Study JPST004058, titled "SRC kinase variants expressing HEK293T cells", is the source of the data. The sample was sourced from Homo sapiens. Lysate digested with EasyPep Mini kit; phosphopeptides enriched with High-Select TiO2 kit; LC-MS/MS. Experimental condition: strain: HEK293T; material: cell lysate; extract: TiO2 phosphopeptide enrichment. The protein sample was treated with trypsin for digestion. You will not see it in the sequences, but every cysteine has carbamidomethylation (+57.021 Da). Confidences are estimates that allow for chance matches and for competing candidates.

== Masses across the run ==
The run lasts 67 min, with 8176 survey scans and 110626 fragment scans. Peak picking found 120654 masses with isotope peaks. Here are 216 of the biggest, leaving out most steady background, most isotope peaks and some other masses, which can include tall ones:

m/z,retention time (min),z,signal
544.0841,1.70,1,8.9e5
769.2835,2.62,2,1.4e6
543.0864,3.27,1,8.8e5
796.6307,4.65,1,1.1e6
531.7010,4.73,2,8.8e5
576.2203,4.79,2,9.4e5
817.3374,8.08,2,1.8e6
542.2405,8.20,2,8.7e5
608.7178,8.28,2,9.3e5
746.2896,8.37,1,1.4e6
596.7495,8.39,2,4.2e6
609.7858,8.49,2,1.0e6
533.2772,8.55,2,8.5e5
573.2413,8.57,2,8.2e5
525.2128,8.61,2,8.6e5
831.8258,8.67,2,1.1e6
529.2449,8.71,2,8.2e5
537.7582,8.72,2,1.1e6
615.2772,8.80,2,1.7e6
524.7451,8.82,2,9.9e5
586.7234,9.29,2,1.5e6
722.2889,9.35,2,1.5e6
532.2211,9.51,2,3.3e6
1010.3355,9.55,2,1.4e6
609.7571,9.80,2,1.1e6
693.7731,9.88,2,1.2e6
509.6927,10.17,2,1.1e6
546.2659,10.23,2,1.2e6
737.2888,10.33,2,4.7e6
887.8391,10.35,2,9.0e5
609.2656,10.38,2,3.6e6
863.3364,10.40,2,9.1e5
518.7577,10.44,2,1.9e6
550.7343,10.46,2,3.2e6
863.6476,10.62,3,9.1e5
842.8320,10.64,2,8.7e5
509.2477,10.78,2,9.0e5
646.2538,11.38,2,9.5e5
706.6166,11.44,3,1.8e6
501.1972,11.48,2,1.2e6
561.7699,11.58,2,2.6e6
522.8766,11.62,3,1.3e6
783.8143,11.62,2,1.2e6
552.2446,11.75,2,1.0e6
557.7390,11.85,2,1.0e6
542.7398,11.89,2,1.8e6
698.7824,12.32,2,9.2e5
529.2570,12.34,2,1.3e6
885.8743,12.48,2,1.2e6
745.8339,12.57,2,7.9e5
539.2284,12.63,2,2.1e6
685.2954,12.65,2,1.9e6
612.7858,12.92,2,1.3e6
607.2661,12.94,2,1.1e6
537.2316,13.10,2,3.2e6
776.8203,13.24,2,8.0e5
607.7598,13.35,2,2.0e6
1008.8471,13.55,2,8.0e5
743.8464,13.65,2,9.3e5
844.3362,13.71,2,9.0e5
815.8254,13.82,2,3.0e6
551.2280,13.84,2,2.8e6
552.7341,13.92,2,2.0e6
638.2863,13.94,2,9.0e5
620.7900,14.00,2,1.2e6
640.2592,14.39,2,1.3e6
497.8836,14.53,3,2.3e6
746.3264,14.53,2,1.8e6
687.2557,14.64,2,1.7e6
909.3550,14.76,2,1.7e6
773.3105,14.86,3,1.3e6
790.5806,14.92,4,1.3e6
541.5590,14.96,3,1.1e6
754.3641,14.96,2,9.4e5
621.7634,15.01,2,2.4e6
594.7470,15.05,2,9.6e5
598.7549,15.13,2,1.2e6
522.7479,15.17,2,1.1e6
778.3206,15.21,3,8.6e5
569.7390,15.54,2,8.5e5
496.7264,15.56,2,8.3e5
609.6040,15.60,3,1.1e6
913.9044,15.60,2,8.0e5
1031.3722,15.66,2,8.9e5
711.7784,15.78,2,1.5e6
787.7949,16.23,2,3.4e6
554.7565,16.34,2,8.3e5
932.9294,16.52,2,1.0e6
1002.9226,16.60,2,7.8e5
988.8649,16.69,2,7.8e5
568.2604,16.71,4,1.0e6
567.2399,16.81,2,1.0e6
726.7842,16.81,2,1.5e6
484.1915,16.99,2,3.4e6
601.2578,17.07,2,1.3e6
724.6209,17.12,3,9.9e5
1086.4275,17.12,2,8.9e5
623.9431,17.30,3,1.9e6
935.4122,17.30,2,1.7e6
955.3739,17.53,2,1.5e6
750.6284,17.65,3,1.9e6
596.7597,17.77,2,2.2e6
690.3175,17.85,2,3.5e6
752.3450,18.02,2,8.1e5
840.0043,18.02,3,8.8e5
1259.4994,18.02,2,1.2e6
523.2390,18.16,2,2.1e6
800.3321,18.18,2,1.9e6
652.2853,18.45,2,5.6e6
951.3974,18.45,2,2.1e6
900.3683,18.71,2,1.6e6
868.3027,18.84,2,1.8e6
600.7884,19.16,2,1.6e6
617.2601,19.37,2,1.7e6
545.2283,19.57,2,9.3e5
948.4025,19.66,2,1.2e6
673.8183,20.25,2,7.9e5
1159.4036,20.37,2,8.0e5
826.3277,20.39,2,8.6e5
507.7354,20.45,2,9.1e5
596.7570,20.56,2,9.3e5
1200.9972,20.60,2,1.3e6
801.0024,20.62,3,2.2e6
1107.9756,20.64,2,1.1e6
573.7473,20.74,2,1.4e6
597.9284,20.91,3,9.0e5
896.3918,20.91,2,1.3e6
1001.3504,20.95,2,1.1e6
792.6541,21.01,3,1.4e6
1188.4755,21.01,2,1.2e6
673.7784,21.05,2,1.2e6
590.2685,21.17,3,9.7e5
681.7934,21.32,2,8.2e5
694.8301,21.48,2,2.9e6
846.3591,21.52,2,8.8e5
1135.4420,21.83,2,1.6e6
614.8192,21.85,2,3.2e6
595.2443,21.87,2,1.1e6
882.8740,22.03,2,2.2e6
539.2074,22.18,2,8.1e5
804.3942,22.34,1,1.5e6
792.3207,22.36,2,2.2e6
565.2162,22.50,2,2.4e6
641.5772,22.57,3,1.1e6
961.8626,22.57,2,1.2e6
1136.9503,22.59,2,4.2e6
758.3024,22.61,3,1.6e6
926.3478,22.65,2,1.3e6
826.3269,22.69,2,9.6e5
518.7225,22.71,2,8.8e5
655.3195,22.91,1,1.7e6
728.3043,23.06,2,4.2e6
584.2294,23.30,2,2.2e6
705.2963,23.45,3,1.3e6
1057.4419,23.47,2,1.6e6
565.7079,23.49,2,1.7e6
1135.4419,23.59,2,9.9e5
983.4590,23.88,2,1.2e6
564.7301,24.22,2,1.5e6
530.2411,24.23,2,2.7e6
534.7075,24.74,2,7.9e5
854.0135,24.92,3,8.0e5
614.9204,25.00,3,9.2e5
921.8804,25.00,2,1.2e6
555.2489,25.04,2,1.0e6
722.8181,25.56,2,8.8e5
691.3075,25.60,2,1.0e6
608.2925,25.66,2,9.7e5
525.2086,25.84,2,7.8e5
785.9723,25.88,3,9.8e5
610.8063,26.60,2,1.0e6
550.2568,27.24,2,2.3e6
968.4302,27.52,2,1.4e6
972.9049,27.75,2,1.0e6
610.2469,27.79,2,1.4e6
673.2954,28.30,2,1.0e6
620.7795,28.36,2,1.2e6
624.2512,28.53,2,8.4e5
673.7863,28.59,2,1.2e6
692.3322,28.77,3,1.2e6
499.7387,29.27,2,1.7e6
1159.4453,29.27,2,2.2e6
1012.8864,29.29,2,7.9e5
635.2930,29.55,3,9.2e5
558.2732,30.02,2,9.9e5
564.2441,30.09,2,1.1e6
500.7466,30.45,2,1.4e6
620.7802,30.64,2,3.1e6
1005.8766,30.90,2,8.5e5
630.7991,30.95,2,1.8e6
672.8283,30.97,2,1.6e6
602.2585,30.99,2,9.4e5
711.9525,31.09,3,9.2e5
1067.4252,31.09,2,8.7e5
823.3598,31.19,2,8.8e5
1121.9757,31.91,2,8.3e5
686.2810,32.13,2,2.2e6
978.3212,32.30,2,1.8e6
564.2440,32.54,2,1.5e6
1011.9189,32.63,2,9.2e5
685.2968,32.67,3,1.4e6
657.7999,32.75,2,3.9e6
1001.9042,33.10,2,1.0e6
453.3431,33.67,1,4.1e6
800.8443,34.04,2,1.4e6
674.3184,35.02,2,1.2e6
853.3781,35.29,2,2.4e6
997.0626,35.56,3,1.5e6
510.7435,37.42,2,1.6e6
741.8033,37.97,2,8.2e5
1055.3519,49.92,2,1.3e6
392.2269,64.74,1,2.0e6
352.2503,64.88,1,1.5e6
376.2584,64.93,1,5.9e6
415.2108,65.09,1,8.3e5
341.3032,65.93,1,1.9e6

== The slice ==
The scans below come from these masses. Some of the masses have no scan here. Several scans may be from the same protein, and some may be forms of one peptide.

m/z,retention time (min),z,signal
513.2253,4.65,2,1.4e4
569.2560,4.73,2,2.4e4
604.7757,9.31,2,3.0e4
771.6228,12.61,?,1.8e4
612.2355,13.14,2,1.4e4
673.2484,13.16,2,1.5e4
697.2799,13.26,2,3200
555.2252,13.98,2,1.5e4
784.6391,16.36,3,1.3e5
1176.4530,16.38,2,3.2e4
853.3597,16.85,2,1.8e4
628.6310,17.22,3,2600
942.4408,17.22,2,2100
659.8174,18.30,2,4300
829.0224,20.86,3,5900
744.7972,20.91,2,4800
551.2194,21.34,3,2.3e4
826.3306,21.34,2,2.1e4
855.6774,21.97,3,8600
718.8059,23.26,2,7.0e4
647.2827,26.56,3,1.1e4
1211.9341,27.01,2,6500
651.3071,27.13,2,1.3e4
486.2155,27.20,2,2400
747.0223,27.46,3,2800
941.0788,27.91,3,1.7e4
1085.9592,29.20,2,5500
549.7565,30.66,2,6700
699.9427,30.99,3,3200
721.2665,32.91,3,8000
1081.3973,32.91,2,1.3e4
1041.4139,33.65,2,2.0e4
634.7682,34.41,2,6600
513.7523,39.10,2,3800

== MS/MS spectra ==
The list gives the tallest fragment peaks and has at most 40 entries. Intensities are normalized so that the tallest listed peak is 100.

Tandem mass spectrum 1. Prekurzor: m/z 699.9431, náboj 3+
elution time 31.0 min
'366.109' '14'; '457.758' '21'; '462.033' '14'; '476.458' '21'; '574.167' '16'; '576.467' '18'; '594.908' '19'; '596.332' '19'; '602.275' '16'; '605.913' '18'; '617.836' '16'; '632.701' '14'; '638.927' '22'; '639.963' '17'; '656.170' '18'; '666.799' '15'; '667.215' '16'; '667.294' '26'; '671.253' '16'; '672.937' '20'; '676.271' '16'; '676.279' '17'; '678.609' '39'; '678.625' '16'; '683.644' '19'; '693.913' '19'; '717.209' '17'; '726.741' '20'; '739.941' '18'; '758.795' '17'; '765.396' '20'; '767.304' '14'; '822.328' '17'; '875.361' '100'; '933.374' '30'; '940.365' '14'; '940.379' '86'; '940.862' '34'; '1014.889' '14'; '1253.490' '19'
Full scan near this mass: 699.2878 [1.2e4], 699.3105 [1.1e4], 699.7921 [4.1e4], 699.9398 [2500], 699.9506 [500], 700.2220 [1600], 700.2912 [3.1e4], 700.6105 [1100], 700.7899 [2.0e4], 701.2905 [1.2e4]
Fragment ions: 667.215: b11++, 667.294: precursor-H3PO4+++, 678.609: precursor-CH4SO+++, 758.795: y12-NH3++, 765.396: y6, 767.304: y12++, 822.328: y13-H2O++, 940.379: y15++
Top hit: AM(ox)MSQSGHEY(ph)DPINYMK (0.60)
Protein: E3 ubiquitin-protein ligase RBBP6 (RBBP6, Q7Z6E9), if the peptide is right

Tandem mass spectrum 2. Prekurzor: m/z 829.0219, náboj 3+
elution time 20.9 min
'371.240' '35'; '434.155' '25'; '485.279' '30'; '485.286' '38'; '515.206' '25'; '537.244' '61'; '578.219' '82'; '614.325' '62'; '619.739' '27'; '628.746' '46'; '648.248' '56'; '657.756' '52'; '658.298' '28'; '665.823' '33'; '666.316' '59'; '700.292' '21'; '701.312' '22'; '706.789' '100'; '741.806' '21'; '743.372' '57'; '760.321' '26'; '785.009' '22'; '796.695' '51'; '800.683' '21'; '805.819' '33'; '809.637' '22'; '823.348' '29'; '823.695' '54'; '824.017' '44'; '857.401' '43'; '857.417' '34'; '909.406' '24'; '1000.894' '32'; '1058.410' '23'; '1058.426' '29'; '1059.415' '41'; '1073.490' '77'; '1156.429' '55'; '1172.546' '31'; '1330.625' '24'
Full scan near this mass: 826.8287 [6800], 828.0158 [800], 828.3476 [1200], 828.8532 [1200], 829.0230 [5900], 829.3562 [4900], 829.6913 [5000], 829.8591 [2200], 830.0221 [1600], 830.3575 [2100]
Fragment ions: 371.240: y3, 434.155: b7-NH3++, 485.286: y4, 537.244: y9++, 578.219: b10++, 614.325: y5, 619.739: b11-H2O++, 628.746: b11++, 648.248: b12-H2O++, 665.823: y12++, 701.312: b14-H3PO4++, 706.789: b13++, 741.806: b14-NH3++, 743.372: y6, 805.819: b15-H2O++, 823.348: precursor-NH3+++, 857.417: y7, 909.406: y17++, 1000.894: b18++, 1073.490: y9, 1172.546: y10, 1330.625: y12
Top hit: S(ph)REQSSEAAETGVSENEENPVR (0.45) or SREQS(ph)SEAAETGVSENEENPVR (0.25) or SREQSS(ph)EAAETGVSENEENPVR (0.25)
The fragments leave the site open.
Protein: Sister chromatid cohesion protein PDS5 homolog A (PDS5A, Q29RF7)

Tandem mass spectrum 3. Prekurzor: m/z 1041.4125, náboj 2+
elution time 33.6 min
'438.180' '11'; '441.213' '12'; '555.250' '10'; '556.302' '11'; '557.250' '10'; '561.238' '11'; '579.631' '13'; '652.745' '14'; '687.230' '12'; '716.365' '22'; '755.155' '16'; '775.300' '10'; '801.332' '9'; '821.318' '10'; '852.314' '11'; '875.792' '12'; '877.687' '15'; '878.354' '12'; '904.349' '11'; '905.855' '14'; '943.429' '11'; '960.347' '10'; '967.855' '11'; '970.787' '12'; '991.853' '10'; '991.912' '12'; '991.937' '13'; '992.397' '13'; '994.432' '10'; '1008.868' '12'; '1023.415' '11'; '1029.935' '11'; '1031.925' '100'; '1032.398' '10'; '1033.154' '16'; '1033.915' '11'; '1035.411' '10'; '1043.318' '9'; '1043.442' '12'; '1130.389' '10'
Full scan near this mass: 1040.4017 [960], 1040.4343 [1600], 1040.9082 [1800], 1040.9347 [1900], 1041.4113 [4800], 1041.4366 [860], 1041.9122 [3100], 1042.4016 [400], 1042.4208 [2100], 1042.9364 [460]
Fragment ions: 441.213: y3, 555.250: y4, 821.318: b14++, 1032.398: precursor-H2O++
Top hit: AMMSQSGHEY(ph)DPINYMK (0.35) or AMMSQS(ph)GHEYDPINYMK (0.15) or AMMS(ph)QSGHEYDPINYMK (0.10)
The fragments leave the site open.
Protein: E3 ubiquitin-protein ligase RBBP6 (RBBP6, Q7Z6E9), if the peptide is right

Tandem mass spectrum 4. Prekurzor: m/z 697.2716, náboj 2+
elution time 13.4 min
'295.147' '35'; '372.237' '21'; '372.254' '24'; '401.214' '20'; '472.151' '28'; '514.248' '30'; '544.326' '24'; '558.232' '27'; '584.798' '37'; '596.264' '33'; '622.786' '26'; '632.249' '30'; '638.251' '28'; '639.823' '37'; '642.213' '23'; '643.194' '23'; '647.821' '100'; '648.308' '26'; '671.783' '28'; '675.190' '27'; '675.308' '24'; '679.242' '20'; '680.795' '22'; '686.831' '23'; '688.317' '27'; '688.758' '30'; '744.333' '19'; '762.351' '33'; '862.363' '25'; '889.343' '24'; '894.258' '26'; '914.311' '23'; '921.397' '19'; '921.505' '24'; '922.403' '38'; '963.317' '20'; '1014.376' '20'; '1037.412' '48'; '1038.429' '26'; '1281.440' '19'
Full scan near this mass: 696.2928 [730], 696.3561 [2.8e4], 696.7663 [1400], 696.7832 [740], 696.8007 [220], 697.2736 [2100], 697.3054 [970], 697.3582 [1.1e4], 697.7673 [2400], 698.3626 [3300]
Fragment ions: none made
Top hit: unidentified

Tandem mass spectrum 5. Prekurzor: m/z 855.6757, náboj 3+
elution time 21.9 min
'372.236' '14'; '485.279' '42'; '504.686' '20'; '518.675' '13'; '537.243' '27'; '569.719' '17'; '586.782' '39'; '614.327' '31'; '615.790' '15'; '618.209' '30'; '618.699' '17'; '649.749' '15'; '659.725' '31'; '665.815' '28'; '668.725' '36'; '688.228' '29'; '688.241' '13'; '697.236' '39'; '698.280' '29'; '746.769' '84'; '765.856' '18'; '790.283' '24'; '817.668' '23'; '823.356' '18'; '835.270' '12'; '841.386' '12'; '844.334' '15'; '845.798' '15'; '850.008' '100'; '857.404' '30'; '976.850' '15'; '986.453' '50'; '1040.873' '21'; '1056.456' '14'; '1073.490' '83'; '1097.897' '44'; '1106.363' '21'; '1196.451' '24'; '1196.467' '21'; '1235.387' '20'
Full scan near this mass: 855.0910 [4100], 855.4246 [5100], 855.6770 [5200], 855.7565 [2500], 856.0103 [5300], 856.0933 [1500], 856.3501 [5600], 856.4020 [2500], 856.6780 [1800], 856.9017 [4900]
Fragment ions: 485.279: y4, 504.686: b9-H3PO4++, 537.243: y9++, 586.782: y10++, 614.327: y5, 618.209: b10++, 659.725: b11-H2O++, 665.815: y12++, 668.725: b11++, 688.228: b12-H2O++, 697.236: b12++, 746.769: b13++, 765.856: y14++, 790.283: b14++, 845.798: b15-H2O++, 850.008: precursor-NH3+++, 857.404: y7, 986.453: y8, 1040.873: b18++, 1056.456: y9-NH3, 1073.490: y9, 1097.897: b19++, 1106.363: b9, 1235.387: b10
Top hit: SREQS(ph)S(ph)EAAETGVSENEENPVR (0.40) or S(ph)REQSS(ph)EAAETGVSENEENPVR (0.30) or S(ph)REQS(ph)SEAAETGVSENEENPVR (0.30)
The fragments leave the site open.
Protein: Sister chromatid cohesion protein PDS5 homolog A (PDS5A, Q29RF7)

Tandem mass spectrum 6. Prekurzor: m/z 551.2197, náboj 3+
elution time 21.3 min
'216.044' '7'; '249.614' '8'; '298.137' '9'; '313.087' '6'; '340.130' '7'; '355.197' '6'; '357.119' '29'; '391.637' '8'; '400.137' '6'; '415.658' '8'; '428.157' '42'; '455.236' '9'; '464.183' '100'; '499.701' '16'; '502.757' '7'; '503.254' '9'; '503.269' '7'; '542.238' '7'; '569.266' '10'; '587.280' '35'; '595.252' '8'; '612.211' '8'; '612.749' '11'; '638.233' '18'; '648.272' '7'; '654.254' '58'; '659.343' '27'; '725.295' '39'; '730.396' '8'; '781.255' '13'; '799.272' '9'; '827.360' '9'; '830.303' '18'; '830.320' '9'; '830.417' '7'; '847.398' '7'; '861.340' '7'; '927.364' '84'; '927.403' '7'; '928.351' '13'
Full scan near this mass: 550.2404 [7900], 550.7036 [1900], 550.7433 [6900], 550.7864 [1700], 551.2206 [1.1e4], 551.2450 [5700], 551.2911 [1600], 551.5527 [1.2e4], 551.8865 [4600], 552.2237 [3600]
Fragment ions: 216.044: imm. Y(ph), 298.137: int(APE), 357.119: b2, 415.658: y6++, 428.157: b3, 464.183: y7++, 499.701: y8++, 569.266: y5-H2O, 587.280: y5, 612.749: y10++, 648.272: y11++, 654.254: b5, 725.295: b6, 781.255: int(PY(ph)TSHD), 830.303: y6, 927.364: y7
Top hit: IY(ph)APEAPY(ph)TSHDK (0.99)
Protein: Sister chromatid cohesion protein PDS5 homolog A (PDS5A, Q29RF7)

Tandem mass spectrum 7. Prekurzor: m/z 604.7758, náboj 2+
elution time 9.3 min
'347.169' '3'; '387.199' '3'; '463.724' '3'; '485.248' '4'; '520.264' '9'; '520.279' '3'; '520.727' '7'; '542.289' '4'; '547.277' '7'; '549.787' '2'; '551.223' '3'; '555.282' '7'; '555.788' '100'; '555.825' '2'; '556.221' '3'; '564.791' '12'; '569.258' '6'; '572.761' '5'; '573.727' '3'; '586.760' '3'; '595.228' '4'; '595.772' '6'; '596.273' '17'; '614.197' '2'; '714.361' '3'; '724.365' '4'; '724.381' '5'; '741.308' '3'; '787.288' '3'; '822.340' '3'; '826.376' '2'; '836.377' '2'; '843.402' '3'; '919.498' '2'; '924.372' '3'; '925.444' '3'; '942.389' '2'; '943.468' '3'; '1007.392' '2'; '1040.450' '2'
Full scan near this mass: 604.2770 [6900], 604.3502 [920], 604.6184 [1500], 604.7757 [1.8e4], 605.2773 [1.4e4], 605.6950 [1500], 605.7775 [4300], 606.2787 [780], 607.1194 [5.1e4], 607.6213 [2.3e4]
Fragment ions: 387.199: y3, 520.264: y10-H3PO4++, 520.727: y9++, 555.788: precursor-H3PO4++, 569.258: y10++, 595.772: precursor-H2O++, 724.381: b8-H3PO4, 822.340: b8, 843.402: y8-H3PO4, 1040.450: y9
Top hit: APVSGSRS(ph)PDR (0.70) or APVSGS(ph)RSPDR (0.15) or APVS(ph)GSRSPDR (0.05)
The fragments leave the site open.
Protein: NF-kappa-B-activating protein (NKAP, Q8N5F7)

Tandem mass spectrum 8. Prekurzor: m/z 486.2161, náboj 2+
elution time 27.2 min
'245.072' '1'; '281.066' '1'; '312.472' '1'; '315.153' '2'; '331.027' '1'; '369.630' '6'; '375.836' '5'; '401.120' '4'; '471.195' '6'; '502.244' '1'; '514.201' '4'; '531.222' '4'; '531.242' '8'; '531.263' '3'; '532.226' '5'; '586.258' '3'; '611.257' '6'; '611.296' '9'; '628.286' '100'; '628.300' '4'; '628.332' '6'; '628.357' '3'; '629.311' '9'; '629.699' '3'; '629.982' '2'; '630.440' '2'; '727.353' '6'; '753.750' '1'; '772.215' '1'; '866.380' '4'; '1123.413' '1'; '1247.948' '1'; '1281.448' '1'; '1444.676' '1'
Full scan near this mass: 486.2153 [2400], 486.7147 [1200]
Fragment ions: 514.201: y3-NH3, 531.242: y3, 611.257: y4-NH3, 628.286: y4, 727.353: y5
Top hit: DEVPY(ph)LR (0.95)
Protein: Cytosol aminopeptidase (LAP3, P28838)

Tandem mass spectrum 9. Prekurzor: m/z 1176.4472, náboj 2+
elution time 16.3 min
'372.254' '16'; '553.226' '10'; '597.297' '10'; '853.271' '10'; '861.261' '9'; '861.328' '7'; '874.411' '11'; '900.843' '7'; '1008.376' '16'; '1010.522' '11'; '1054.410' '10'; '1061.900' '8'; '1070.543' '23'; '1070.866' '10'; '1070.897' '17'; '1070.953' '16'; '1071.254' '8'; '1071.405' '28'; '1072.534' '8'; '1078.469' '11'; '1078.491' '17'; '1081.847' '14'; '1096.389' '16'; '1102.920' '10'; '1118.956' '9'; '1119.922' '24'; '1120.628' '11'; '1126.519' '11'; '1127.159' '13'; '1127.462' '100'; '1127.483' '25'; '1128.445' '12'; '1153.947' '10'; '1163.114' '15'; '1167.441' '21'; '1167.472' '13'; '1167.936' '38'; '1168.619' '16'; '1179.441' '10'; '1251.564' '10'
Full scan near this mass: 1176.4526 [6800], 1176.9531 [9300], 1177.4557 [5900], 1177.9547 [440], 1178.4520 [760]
Fragment ions: 372.254: y3, 553.226: b5, 853.271: b14-NH3++, 874.411: y7, 1054.410: b18-H3PO4++, 1061.900: y17-H2O++, 1070.543: y9, 1070.897: y17++, 1071.405: y17++ isotope, 1127.462: precursor-H3PO4++, 1167.441: precursor-H2O++, 1167.936: precursor-NH3++, 1251.564: y10
Top hit: NPEPDS(ph)DEHT(ph)PVEDEEPKK (0.90)
Protein: NF-kappa-B-activating protein (NKAP, Q8N5F7)

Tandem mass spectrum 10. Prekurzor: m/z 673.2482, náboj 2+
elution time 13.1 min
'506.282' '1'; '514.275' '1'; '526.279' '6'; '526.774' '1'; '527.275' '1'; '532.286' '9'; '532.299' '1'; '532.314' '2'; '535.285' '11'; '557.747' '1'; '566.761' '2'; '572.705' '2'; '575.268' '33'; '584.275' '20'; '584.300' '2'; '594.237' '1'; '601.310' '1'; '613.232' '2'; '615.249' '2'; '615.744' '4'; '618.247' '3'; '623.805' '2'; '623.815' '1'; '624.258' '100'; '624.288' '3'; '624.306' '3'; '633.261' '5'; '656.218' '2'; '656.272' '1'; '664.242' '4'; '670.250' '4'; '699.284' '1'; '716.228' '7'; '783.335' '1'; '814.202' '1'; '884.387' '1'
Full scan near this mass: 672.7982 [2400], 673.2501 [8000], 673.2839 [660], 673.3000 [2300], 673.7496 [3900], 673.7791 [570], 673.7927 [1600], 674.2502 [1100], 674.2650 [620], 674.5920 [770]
Fragment ions: 514.275: y4-H2O, 532.286: y4, 601.310: y5-H3PO4, 624.258: precursor-H3PO4++, 664.242: precursor-H2O++, 699.284: y5, 716.228: b5-H3PO4, 814.202: b5
Top hit: S(ph)RS(ph)RS(ph)PPYR (0.45)
Protein: E3 ubiquitin-protein ligase RBBP6 (RBBP6, Q7Z6E9), if the peptide is right

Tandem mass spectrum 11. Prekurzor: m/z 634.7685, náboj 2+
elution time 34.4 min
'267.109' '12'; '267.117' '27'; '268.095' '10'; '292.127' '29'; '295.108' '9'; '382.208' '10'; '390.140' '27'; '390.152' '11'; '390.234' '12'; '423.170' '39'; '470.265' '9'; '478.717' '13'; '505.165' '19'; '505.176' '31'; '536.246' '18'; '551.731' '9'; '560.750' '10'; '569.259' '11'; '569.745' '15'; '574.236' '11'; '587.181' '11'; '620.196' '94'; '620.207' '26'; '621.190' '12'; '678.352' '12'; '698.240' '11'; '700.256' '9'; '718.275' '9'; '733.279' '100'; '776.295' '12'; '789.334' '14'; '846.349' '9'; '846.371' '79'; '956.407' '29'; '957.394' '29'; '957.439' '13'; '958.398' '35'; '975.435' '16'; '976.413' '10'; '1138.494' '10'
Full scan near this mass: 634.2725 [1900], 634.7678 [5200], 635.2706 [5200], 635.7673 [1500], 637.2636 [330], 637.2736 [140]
Fragment ions: 267.117: a2, 292.127: int(YQ), 295.108: b2, 390.140: y2, 423.170: b3, 478.717: y7-H2O++, 505.165: y3, 536.246: b4, 620.196: y4, 733.279: y5, 846.371: y6, 956.407: y7-H2O, 957.394: y7-NH3, 958.398: y7-NH3 isotope
Top hit: MYQLLDDY(ph)K (0.99)
Protein: Spindlin-1 (SPIN1, Q9Y657) (or a close relative)

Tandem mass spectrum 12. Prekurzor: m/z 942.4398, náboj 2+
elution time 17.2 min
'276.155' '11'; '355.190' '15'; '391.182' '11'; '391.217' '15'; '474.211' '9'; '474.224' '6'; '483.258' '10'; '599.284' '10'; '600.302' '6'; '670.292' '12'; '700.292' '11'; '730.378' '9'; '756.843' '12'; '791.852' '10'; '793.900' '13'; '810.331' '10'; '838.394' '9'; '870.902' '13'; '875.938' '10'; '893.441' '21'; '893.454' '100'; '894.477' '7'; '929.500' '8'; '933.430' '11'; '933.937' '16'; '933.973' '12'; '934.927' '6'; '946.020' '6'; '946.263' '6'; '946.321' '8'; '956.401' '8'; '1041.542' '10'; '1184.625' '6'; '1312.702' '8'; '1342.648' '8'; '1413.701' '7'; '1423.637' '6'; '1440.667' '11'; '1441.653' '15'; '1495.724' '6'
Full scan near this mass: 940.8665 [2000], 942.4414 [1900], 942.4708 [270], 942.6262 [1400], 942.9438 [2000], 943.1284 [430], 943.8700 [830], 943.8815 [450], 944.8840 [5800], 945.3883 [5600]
Fragment ions: 276.155: y2, 391.182: y3, 474.224: y4-H3PO4, 483.258: b6-H2O, 700.292: y5, 730.378: y6-H3PO4, 791.852: y14++, 810.331: y6-H2O, 893.454: precursor-H3PO4++, 933.430: precursor-H2O++, 933.937: precursor-NH3++, 956.401: y7, 1312.702: b13, 1342.648: y12-H3PO4, 1413.701: y13-H3PO4, 1423.637: y12-NH3
Top hit: TVTAAGAENIQQKT(ph)DEK (0.99)
Protein: Sister chromatid cohesion protein PDS5 homolog A (PDS5A, Q29RF7)

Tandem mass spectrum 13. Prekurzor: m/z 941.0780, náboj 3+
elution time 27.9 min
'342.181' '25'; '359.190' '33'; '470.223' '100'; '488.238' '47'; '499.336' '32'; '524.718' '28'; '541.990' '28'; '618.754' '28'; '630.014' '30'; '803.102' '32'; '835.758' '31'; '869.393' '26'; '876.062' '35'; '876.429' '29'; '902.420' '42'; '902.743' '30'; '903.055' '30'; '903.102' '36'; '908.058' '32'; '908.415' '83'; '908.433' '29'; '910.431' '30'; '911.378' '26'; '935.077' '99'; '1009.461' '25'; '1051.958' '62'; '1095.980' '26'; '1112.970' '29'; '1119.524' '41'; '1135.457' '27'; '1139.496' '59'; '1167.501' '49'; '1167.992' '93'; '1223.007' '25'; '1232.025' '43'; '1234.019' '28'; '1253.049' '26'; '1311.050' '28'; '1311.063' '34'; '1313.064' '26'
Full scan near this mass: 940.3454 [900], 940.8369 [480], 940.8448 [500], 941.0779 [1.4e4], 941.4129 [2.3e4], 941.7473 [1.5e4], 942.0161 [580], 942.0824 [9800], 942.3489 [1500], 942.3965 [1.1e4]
Fragment ions: 359.190: b4, 470.223: b5-H2O, 488.238: b5, 499.336: y4, 524.718: y9++, 618.754: y11++, 908.058: y26+++, 908.415: precursor-H3PO4+++, 935.077: precursor-H2O+++, 1051.958: y19++, 1135.457: y10, 1167.501: y22++, 1223.007: y23-H2O++, 1232.025: y23++, 1311.050: y25++
Top hit: VTGTEGSSSTLVDYTSTSS(ph)TGGS(ph)PVRK (0.30) or VTGTEGSSSTLVDYTSTSST(ph)GGS(ph)PVRK (0.20) or VTGTEGSSSTLVDYTSTS(ph)STGGS(ph)PVRK (0.15)
The fragments leave the site open.
Protein: E3 ubiquitin-protein ligase RBBP6 (RBBP6, Q7Z6E9), if the peptide is right

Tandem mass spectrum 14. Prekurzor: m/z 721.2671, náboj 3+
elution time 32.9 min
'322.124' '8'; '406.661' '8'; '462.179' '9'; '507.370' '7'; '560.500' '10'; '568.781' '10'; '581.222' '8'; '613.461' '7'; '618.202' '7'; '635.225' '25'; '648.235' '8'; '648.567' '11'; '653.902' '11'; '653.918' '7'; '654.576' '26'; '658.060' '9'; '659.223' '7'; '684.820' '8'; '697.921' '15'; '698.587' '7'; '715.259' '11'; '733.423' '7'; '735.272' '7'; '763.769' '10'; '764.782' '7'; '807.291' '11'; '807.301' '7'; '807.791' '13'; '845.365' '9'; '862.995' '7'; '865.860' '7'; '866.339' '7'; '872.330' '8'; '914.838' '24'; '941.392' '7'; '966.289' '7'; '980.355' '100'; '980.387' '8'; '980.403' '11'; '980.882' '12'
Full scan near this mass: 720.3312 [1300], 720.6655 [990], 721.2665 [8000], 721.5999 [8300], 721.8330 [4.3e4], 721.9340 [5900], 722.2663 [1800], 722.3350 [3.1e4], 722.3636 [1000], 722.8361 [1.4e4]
Fragment ions: 406.661: b8-H2O++, 618.202: y4-NH3, 635.225: y4, 653.902: y15+++, 659.223: b11++, 715.259: precursor-H2O+++, 735.272: y10++, 763.769: y11++, 807.291: y12++, 807.791: y12++ isotope, 845.365: y6, 914.838: y14++, 980.355: y15++
Top hit: AMMSQSGHEY(ph)DPINY(ph)MK (0.90)
Protein: E3 ubiquitin-protein ligase RBBP6 (RBBP6, Q7Z6E9)

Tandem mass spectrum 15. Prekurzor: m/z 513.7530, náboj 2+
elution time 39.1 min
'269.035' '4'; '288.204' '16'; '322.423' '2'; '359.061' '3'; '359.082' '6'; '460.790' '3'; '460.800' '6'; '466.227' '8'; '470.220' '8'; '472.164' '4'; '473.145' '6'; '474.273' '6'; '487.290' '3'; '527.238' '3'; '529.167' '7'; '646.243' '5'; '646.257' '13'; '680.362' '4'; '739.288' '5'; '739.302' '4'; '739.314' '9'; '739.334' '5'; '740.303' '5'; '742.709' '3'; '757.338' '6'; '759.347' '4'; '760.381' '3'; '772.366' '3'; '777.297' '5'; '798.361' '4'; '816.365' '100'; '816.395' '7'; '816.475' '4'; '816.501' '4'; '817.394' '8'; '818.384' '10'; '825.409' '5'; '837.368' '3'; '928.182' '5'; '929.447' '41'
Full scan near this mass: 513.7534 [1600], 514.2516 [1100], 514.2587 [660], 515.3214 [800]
Fragment ions: 288.204: y2, 359.061: int(Y(ph)D), 529.167: int(GLY(ph)D), 646.257: y4, 739.302: b6, 759.347: y5, 798.361: y6-H2O, 816.365: y6, 929.447: y7
Top hit: PLGLY(ph)DLR (0.99)
Protein: Methyl-CpG-binding domain protein 4 (MBD4, O95243)

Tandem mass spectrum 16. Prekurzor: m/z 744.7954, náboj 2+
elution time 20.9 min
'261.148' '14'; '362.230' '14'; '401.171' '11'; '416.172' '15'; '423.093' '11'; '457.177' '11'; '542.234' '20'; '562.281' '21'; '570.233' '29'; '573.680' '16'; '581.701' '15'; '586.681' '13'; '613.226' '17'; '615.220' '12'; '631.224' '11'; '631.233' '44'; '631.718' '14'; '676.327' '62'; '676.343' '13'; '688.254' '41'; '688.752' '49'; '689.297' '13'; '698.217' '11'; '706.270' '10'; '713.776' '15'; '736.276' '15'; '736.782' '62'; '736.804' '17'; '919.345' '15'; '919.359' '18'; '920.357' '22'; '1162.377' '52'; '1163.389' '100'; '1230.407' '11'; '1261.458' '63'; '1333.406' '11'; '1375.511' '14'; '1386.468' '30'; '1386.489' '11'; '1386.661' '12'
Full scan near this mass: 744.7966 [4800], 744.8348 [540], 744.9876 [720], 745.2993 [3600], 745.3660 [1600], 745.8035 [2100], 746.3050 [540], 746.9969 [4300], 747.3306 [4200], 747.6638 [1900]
Fragment ions: 562.281: y6, 570.233: b4, 581.701: y9++, 631.233: y10++, 676.327: y7, 688.254: y11++, 688.752: y11++ isotope, 736.276: precursor-NH3++, 919.359: y8, 1162.377: y9, 1261.458: y10, 1375.511: y11
Top hit: INVY(ph)Y(ph)NEATGGK (0.99)
Protein: Tubulin beta-4B chain (TUBB4B, P68371)

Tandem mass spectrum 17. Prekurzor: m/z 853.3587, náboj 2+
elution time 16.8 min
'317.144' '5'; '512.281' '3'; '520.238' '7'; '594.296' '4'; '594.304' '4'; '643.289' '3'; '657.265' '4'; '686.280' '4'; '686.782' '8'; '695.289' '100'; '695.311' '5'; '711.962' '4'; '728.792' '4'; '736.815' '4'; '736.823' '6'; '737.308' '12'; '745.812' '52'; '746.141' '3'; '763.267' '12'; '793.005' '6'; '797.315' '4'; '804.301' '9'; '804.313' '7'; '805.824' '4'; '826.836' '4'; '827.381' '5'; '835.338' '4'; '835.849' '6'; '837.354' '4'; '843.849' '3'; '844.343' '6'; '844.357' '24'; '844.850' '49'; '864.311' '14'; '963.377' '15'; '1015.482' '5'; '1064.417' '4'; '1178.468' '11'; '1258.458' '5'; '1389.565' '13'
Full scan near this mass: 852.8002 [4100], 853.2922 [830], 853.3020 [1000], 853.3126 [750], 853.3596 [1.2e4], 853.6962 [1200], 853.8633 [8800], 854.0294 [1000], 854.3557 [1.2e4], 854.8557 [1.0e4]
Fragment ions: 317.144: b3, 520.238: y4, 686.280: y11-H2O++, 686.782: y11-NH3++, 695.289: y11++, 736.815: y12-H2O++, 737.308: y12-NH3++, 745.812: y12++, 763.267: y5, 844.357: precursor-H2O++, 844.850: precursor-NH3++, 864.311: y6, 963.377: y7, 1064.417: y8, 1178.468: y9, 1389.565: y11
Top hit: SQTPNNTVTY(ph)ESER (0.98)
Protein: E3 ubiquitin-protein ligase RLIM (RLIM, Q9NVW2)

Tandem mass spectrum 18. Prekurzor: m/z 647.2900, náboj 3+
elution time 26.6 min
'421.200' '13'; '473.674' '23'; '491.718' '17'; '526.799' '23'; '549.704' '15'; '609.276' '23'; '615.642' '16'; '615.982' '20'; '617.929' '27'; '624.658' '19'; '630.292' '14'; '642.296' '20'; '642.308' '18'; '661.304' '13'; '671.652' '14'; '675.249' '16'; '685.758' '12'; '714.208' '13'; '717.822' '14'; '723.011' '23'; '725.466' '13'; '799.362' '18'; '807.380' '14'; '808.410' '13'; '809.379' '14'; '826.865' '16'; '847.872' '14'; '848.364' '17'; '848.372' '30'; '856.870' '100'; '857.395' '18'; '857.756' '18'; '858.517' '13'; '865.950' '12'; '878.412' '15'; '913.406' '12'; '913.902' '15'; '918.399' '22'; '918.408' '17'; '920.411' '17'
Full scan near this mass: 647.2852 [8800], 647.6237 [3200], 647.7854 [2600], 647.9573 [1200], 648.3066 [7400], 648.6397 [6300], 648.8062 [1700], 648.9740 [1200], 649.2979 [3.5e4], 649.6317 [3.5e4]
Fragment ions: 609.276: y15+++, 717.822: y12++, 799.362: y13++, 807.380: y8, 847.872: y14-H2O++, 848.364: y14-NH3++, 856.870: y14++, 913.406: y15++, 913.902: y15++ isotope
Top hit: NIDYY(ph)RLDGSTTAQSR (0.65) or NIDY(ph)YRLDGSTTAQSR (0.10)
The fragments leave the site open.
Protein: Transcriptional regulator ATRX (ATRX, P46100), if the peptide is right

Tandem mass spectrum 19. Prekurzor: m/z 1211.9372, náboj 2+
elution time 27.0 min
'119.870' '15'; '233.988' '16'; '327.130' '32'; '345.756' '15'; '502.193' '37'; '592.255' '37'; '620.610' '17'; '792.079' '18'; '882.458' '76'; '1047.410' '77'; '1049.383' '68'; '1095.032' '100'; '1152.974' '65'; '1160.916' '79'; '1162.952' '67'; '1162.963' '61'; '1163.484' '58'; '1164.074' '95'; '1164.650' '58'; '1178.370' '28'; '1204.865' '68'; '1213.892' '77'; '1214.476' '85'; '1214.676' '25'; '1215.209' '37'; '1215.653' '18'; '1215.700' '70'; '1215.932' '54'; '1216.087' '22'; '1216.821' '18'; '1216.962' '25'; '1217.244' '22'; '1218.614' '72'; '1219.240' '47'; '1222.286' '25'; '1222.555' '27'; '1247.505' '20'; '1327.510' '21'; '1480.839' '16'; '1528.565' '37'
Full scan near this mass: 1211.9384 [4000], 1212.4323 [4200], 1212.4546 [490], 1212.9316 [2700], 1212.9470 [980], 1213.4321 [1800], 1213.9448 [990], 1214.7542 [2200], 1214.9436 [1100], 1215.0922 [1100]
Fragment ions: 327.130: b2, 592.255: y4, 1162.952: precursor-H3PO4++
Top hit: YYMS(ph)DDISRDSDGMDEQCR (0.25) or YYMSDDISRDS(ph)DGMDEQCR (0.15) or YY(ph)MSDDISRDSDGMDEQCR (0.15) or YYMSDDIS(ph)RDSDGMDEQCR (0.05)
The fragments leave the site open.
Protein: Transcriptional regulator ATRX (ATRX, P46100), if the peptide is right

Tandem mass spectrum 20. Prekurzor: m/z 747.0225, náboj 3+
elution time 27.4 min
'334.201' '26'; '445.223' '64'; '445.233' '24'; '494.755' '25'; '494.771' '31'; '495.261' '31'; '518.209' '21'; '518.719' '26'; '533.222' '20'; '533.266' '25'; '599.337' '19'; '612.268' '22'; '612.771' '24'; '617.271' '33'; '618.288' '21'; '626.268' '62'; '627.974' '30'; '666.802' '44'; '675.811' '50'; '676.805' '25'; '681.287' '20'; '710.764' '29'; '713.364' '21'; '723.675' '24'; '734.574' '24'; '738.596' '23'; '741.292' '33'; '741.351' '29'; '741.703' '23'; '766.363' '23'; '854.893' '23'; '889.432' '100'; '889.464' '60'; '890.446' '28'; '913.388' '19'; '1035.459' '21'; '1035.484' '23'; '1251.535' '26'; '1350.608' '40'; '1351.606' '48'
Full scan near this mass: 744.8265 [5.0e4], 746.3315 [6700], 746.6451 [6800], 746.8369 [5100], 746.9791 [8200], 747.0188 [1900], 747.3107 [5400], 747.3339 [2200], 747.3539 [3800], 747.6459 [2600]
Fragment ions: 445.223: y9++, 494.755: y10++, 495.261: y10++ isotope, 533.222: b9++, 533.266: y5, 617.271: b11-H2O++, 626.268: b11++, 666.802: b12-H2O++, 675.811: b12++, 713.364: y15++, 741.351: precursor-NH3+++, 889.432: y9, 1251.535: b11, 1350.608: b12, 1351.606: b12 isotope
Top hit: AVY(ph)EDRPPGSVVPTSAAEASR (0.90)
Protein: WD repeat-containing protein 13 (WDR13, Q9H1Z4)

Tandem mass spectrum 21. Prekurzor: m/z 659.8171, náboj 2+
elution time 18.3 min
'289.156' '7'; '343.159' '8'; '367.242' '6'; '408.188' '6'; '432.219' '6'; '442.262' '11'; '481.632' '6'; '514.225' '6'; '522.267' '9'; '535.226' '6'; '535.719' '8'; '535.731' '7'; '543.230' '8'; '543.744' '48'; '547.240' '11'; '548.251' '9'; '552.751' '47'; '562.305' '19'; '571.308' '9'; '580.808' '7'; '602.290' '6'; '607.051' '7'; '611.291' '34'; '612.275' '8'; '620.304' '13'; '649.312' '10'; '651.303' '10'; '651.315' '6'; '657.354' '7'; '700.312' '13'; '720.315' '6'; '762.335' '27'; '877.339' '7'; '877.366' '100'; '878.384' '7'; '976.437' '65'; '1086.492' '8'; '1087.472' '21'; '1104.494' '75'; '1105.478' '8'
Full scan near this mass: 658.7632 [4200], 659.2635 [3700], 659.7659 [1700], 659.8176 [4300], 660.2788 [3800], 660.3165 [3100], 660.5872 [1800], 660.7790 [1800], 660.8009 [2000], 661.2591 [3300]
Fragment ions: 343.159: int(QVD), 432.219: y4, 442.262: b4, 543.744: y10-H2O++, 547.240: y5, 552.751: y10++, 651.303: precursor-NH3++, 762.335: y7, 877.366: y8, 976.437: y9, 1086.492: y10-H2O, 1087.472: b10, 1104.494: y10
Top hit: TIQVDNTDAEGR (0.99)
Protein: Cytosol aminopeptidase (LAP3, P28838)

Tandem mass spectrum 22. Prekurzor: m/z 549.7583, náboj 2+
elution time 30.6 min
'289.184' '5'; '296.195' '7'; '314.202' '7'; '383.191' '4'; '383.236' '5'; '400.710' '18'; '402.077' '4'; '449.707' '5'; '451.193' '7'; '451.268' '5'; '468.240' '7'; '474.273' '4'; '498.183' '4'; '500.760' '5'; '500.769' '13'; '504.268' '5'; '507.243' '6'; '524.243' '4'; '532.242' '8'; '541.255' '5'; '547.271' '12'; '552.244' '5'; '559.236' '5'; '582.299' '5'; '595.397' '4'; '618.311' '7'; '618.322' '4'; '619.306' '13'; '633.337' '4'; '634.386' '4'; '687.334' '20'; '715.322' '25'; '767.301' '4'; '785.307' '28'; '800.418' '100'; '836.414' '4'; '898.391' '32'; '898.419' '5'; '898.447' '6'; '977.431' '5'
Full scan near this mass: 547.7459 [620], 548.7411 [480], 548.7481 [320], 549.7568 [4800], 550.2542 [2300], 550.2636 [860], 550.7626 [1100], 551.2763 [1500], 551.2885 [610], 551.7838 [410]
Fragment ions: 289.184: y3, 296.195: b3-H2O, 314.202: b3, 383.236: b4-H3PO4, 400.710: y8-H3PO4++, 449.707: y8++, 500.769: precursor-H3PO4++, 524.243: a5, 541.255: precursor-NH3++, 547.271: y5, 552.244: b5, 618.311: y6, 687.334: y7-H3PO4, 767.301: y7-H2O, 785.307: y7, 800.418: y8-H3PO4, 898.391: y8
Top hit: SLLS(ph)AEEAAK (0.99)
Protein: Staphylococcal nuclease domain-containing protein 1 (SND1, Q7KZF4)

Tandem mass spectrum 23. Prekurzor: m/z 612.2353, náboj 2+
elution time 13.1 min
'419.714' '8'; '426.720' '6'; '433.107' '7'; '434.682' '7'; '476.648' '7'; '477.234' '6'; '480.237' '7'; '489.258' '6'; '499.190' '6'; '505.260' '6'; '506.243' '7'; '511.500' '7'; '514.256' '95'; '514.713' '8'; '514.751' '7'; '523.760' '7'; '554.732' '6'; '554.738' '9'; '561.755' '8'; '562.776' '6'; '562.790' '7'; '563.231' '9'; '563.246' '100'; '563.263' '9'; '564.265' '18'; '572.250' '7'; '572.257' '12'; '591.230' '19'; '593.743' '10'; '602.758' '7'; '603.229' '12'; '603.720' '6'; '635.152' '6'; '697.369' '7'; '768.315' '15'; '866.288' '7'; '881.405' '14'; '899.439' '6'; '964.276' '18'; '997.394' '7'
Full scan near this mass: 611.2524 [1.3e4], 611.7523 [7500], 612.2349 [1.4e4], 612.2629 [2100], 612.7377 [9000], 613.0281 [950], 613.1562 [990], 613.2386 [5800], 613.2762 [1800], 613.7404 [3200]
Fragment ions: 499.190: y9-H3PO4++, 563.246: precursor-H3PO4++, 603.229: precursor-H2O++, 603.720: precursor-NH3++, 635.152: b5, 866.288: b8-H3PO4, 964.276: b8, 997.394: y9-H3PO4
Top hit: KGDS(ph)S(ph)AEELK (0.90)
Protein: Large ribosomal subunit protein eL13 (RPL13, P26373)

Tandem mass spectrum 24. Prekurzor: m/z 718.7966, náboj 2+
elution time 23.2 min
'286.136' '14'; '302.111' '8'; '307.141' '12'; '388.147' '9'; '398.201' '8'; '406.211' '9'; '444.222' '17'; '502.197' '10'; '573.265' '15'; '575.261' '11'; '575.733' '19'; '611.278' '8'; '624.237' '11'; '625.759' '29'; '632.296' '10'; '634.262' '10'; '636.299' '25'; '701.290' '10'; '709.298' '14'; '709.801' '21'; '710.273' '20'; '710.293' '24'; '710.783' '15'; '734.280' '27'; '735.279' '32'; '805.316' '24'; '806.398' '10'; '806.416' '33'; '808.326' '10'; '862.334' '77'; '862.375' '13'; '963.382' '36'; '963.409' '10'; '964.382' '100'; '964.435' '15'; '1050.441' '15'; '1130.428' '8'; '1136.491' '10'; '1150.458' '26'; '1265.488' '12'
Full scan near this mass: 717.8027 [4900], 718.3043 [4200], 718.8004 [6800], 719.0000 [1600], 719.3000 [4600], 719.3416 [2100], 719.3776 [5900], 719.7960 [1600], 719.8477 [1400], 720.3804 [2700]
Fragment ions: 307.141: y2, 388.147: b4, 406.211: y3, 625.759: y10++, 636.299: y5, 710.273: precursor-NH3++, 806.416: y7, 1130.428: b10, 1136.491: y9
Top hit: GENSY(ph)GLETVCK (0.65) or GENS(ph)YGLETVCK (0.30)
The fragments leave the site open.
Protein: Phosphatidylinositol-3,5-bisphosphate 3-phosphatase MTMR2 (MTMR2, Q13614)

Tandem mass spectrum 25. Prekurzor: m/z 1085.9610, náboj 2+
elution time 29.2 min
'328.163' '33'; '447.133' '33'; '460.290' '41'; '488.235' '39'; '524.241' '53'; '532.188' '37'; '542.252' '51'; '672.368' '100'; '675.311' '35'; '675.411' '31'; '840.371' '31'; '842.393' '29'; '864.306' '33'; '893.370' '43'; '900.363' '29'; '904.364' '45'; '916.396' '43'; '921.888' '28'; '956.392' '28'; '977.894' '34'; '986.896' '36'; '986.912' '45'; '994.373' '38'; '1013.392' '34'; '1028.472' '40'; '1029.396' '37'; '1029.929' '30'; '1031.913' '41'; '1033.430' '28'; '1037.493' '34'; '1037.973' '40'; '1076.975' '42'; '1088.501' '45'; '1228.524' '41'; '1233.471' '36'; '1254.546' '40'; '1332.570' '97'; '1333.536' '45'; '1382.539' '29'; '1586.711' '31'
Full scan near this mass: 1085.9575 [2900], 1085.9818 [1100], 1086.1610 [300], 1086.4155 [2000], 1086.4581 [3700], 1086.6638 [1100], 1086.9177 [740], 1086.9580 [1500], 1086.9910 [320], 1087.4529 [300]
Fragment ions: 460.290: y4, 488.235: b5, 672.368: y6, 900.363: b9-H2O, 1029.396: b10-H2O, 1033.430: y19-H2O++, 1233.471: b12, 1332.570: b13
Top hit: SIEGTADDEEEGVS(ph)PDTAIR (0.90)
Protein: Sister chromatid cohesion protein PDS5 homolog A (PDS5A, Q29RF7)

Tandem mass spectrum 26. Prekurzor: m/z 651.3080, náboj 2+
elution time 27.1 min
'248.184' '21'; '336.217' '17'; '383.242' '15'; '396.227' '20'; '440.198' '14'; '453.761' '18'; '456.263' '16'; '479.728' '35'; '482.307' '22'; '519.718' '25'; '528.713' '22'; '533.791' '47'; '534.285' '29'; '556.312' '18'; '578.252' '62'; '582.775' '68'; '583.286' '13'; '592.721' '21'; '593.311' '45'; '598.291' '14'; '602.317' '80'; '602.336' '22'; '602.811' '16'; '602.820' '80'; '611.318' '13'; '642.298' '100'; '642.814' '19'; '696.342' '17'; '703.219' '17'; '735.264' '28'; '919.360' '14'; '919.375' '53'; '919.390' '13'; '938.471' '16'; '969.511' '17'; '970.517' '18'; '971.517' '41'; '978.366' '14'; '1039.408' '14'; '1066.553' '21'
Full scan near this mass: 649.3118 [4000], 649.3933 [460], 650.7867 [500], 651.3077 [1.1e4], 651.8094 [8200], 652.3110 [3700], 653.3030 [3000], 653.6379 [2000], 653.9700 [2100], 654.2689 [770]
Fragment ions: 383.242: y3, 479.728: b9-H3PO4++, 482.307: y4, 519.718: b9-H2O++, 528.713: b9++, 533.791: y10-H3PO4++, 578.252: b10++, 582.775: y10++, 602.317: precursor-H3PO4++, 602.820: precursor-H3PO4++ isotope, 642.298: precursor-H2O++, 703.219: b6-H2O, 919.375: b8, 969.511: y9-H3PO4, 970.517: y9-H3PO4 isotope, 1066.553: y10-H3PO4
Top hit: HPGS(ph)FDVVHVK (0.99)
Protein: Small ribosomal subunit protein eS4, X isoform (RPS4X, P62701) (or a close relative)

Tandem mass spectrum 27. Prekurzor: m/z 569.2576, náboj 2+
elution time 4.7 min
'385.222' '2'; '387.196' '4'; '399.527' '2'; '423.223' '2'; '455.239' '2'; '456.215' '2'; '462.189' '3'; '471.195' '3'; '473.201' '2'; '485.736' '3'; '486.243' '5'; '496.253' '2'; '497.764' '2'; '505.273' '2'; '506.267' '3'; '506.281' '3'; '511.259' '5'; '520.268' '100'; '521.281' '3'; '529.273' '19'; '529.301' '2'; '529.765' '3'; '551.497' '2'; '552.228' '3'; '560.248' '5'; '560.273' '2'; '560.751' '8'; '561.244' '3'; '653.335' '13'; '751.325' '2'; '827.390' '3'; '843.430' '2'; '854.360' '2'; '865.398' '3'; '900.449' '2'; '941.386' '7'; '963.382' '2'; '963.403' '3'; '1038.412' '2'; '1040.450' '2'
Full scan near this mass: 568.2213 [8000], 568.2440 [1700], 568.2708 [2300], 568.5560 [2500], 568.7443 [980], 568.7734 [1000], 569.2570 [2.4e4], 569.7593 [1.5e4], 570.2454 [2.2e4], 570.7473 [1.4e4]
Fragment ions: 387.196: y3, 456.215: y4-H3PO4, 462.189: y8-H2O++, 471.195: y8++, 473.201: b9-H2O++, 520.268: precursor-H3PO4++, 560.248: precursor-H2O++, 560.751: precursor-NH3++, 653.335: b7-H3PO4, 751.325: b7, 854.360: y7, 941.386: y8, 963.403: b9, 1040.450: y9
Top hit: PVSGSRS(ph)PDR (0.85) or PVSGS(ph)RSPDR (0.10)
The fragments leave the site open.
Protein: NF-kappa-B-activating protein (NKAP, Q8N5F7)

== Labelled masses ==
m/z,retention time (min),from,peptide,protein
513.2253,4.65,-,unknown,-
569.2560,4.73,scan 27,PVSGSRS(ph)PDR (site uncertain),NKAP
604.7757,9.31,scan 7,APVSGSRS(ph)PDR (site uncertain),NKAP
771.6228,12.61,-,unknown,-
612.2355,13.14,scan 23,KGDS(ph)S(ph)AEELK,RPL13
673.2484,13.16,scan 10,S(ph)RS(ph)RS(ph)PPYR (only a guess),"RBBP6, if the peptide is right"
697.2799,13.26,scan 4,unknown,-
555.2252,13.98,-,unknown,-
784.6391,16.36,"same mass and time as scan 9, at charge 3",NPEPDS(ph)DEHT(ph)PVEDEEPKK,NKAP
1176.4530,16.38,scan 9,NPEPDS(ph)DEHT(ph)PVEDEEPKK,NKAP
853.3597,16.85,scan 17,SQTPNNTVTY(ph)ESER,RLIM
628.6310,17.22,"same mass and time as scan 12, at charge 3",TVTAAGAENIQQKT(ph)DEK,PDS5A
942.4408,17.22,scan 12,TVTAAGAENIQQKT(ph)DEK,PDS5A
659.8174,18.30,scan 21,TIQVDNTDAEGR,LAP3
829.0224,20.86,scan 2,S(ph)REQSSEAAETGVSENEENPVR (site uncertain),PDS5A
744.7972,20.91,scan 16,INVY(ph)Y(ph)NEATGGK,TUBB4B
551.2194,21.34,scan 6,IY(ph)APEAPY(ph)TSHDK,PDS5A
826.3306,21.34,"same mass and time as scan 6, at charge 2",IY(ph)APEAPY(ph)TSHDK,PDS5A
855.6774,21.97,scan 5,SREQS(ph)S(ph)EAAETGVSENEENPVR (site uncertain),PDS5A
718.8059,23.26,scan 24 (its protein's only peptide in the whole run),GENSY(ph)GLETVCK (site uncertain),MTMR2 (rests on one peptide)
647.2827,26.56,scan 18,NIDYY(ph)RLDGSTTAQSR (uncertain),"ATRX, if the peptide is right"
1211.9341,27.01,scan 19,YYMS(ph)DDISRDSDGMDEQCR (only a guess),"ATRX, if the peptide is right"
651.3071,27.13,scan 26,HPGS(ph)FDVVHVK,RPS4X (or a close relative)
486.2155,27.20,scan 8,DEVPY(ph)LR,LAP3
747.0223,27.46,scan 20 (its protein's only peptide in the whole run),AVY(ph)EDRPPGSVVPTSAAEASR,WDR13 (rests on one peptide)
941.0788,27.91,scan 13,VTGTEGSSSTLVDYTSTSS(ph)TGGS(ph)PVRK (only a guess),"RBBP6, if the peptide is right"
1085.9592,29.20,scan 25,SIEGTADDEEEGVS(ph)PDTAIR,PDS5A
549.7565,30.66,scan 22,SLLS(ph)AEEAAK,SND1
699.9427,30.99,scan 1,AM(ox)MSQSGHEY(ph)DPINYMK (uncertain),"RBBP6, if the peptide is right"
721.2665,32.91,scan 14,AMMSQSGHEY(ph)DPINY(ph)MK,RBBP6
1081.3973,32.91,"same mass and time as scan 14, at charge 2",AMMSQSGHEY(ph)DPINY(ph)MK,RBBP6
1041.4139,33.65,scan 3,AMMSQSGHEY(ph)DPINYMK (only a guess),"RBBP6, if the peptide is right"
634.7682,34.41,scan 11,MYQLLDDY(ph)K,SPIN1 (or a close relative)
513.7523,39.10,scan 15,PLGLY(ph)DLR,MBD4

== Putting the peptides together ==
- Scans 2, 5, 6, 12 and 25: 4 peptides of Sister chromatid cohesion protein PDS5 homolog A (PDS5A, Q29RF7). These scans cover residues 100-112, 638-657, 1182-1203 and 1240-1256 of its 1337 residues.
- Scans 7, 9 and 27: 3 peptides of NF-kappa-B-activating protein (NKAP, Q8N5F7). These scans cover residues 2-12 and 152-170 of its 415 residues.
- Scans 8 and 21: 2 peptides of Cytosol aminopeptidase (LAP3, P28838). These scans cover residues 357-368 and 490-496 of its 519 residues.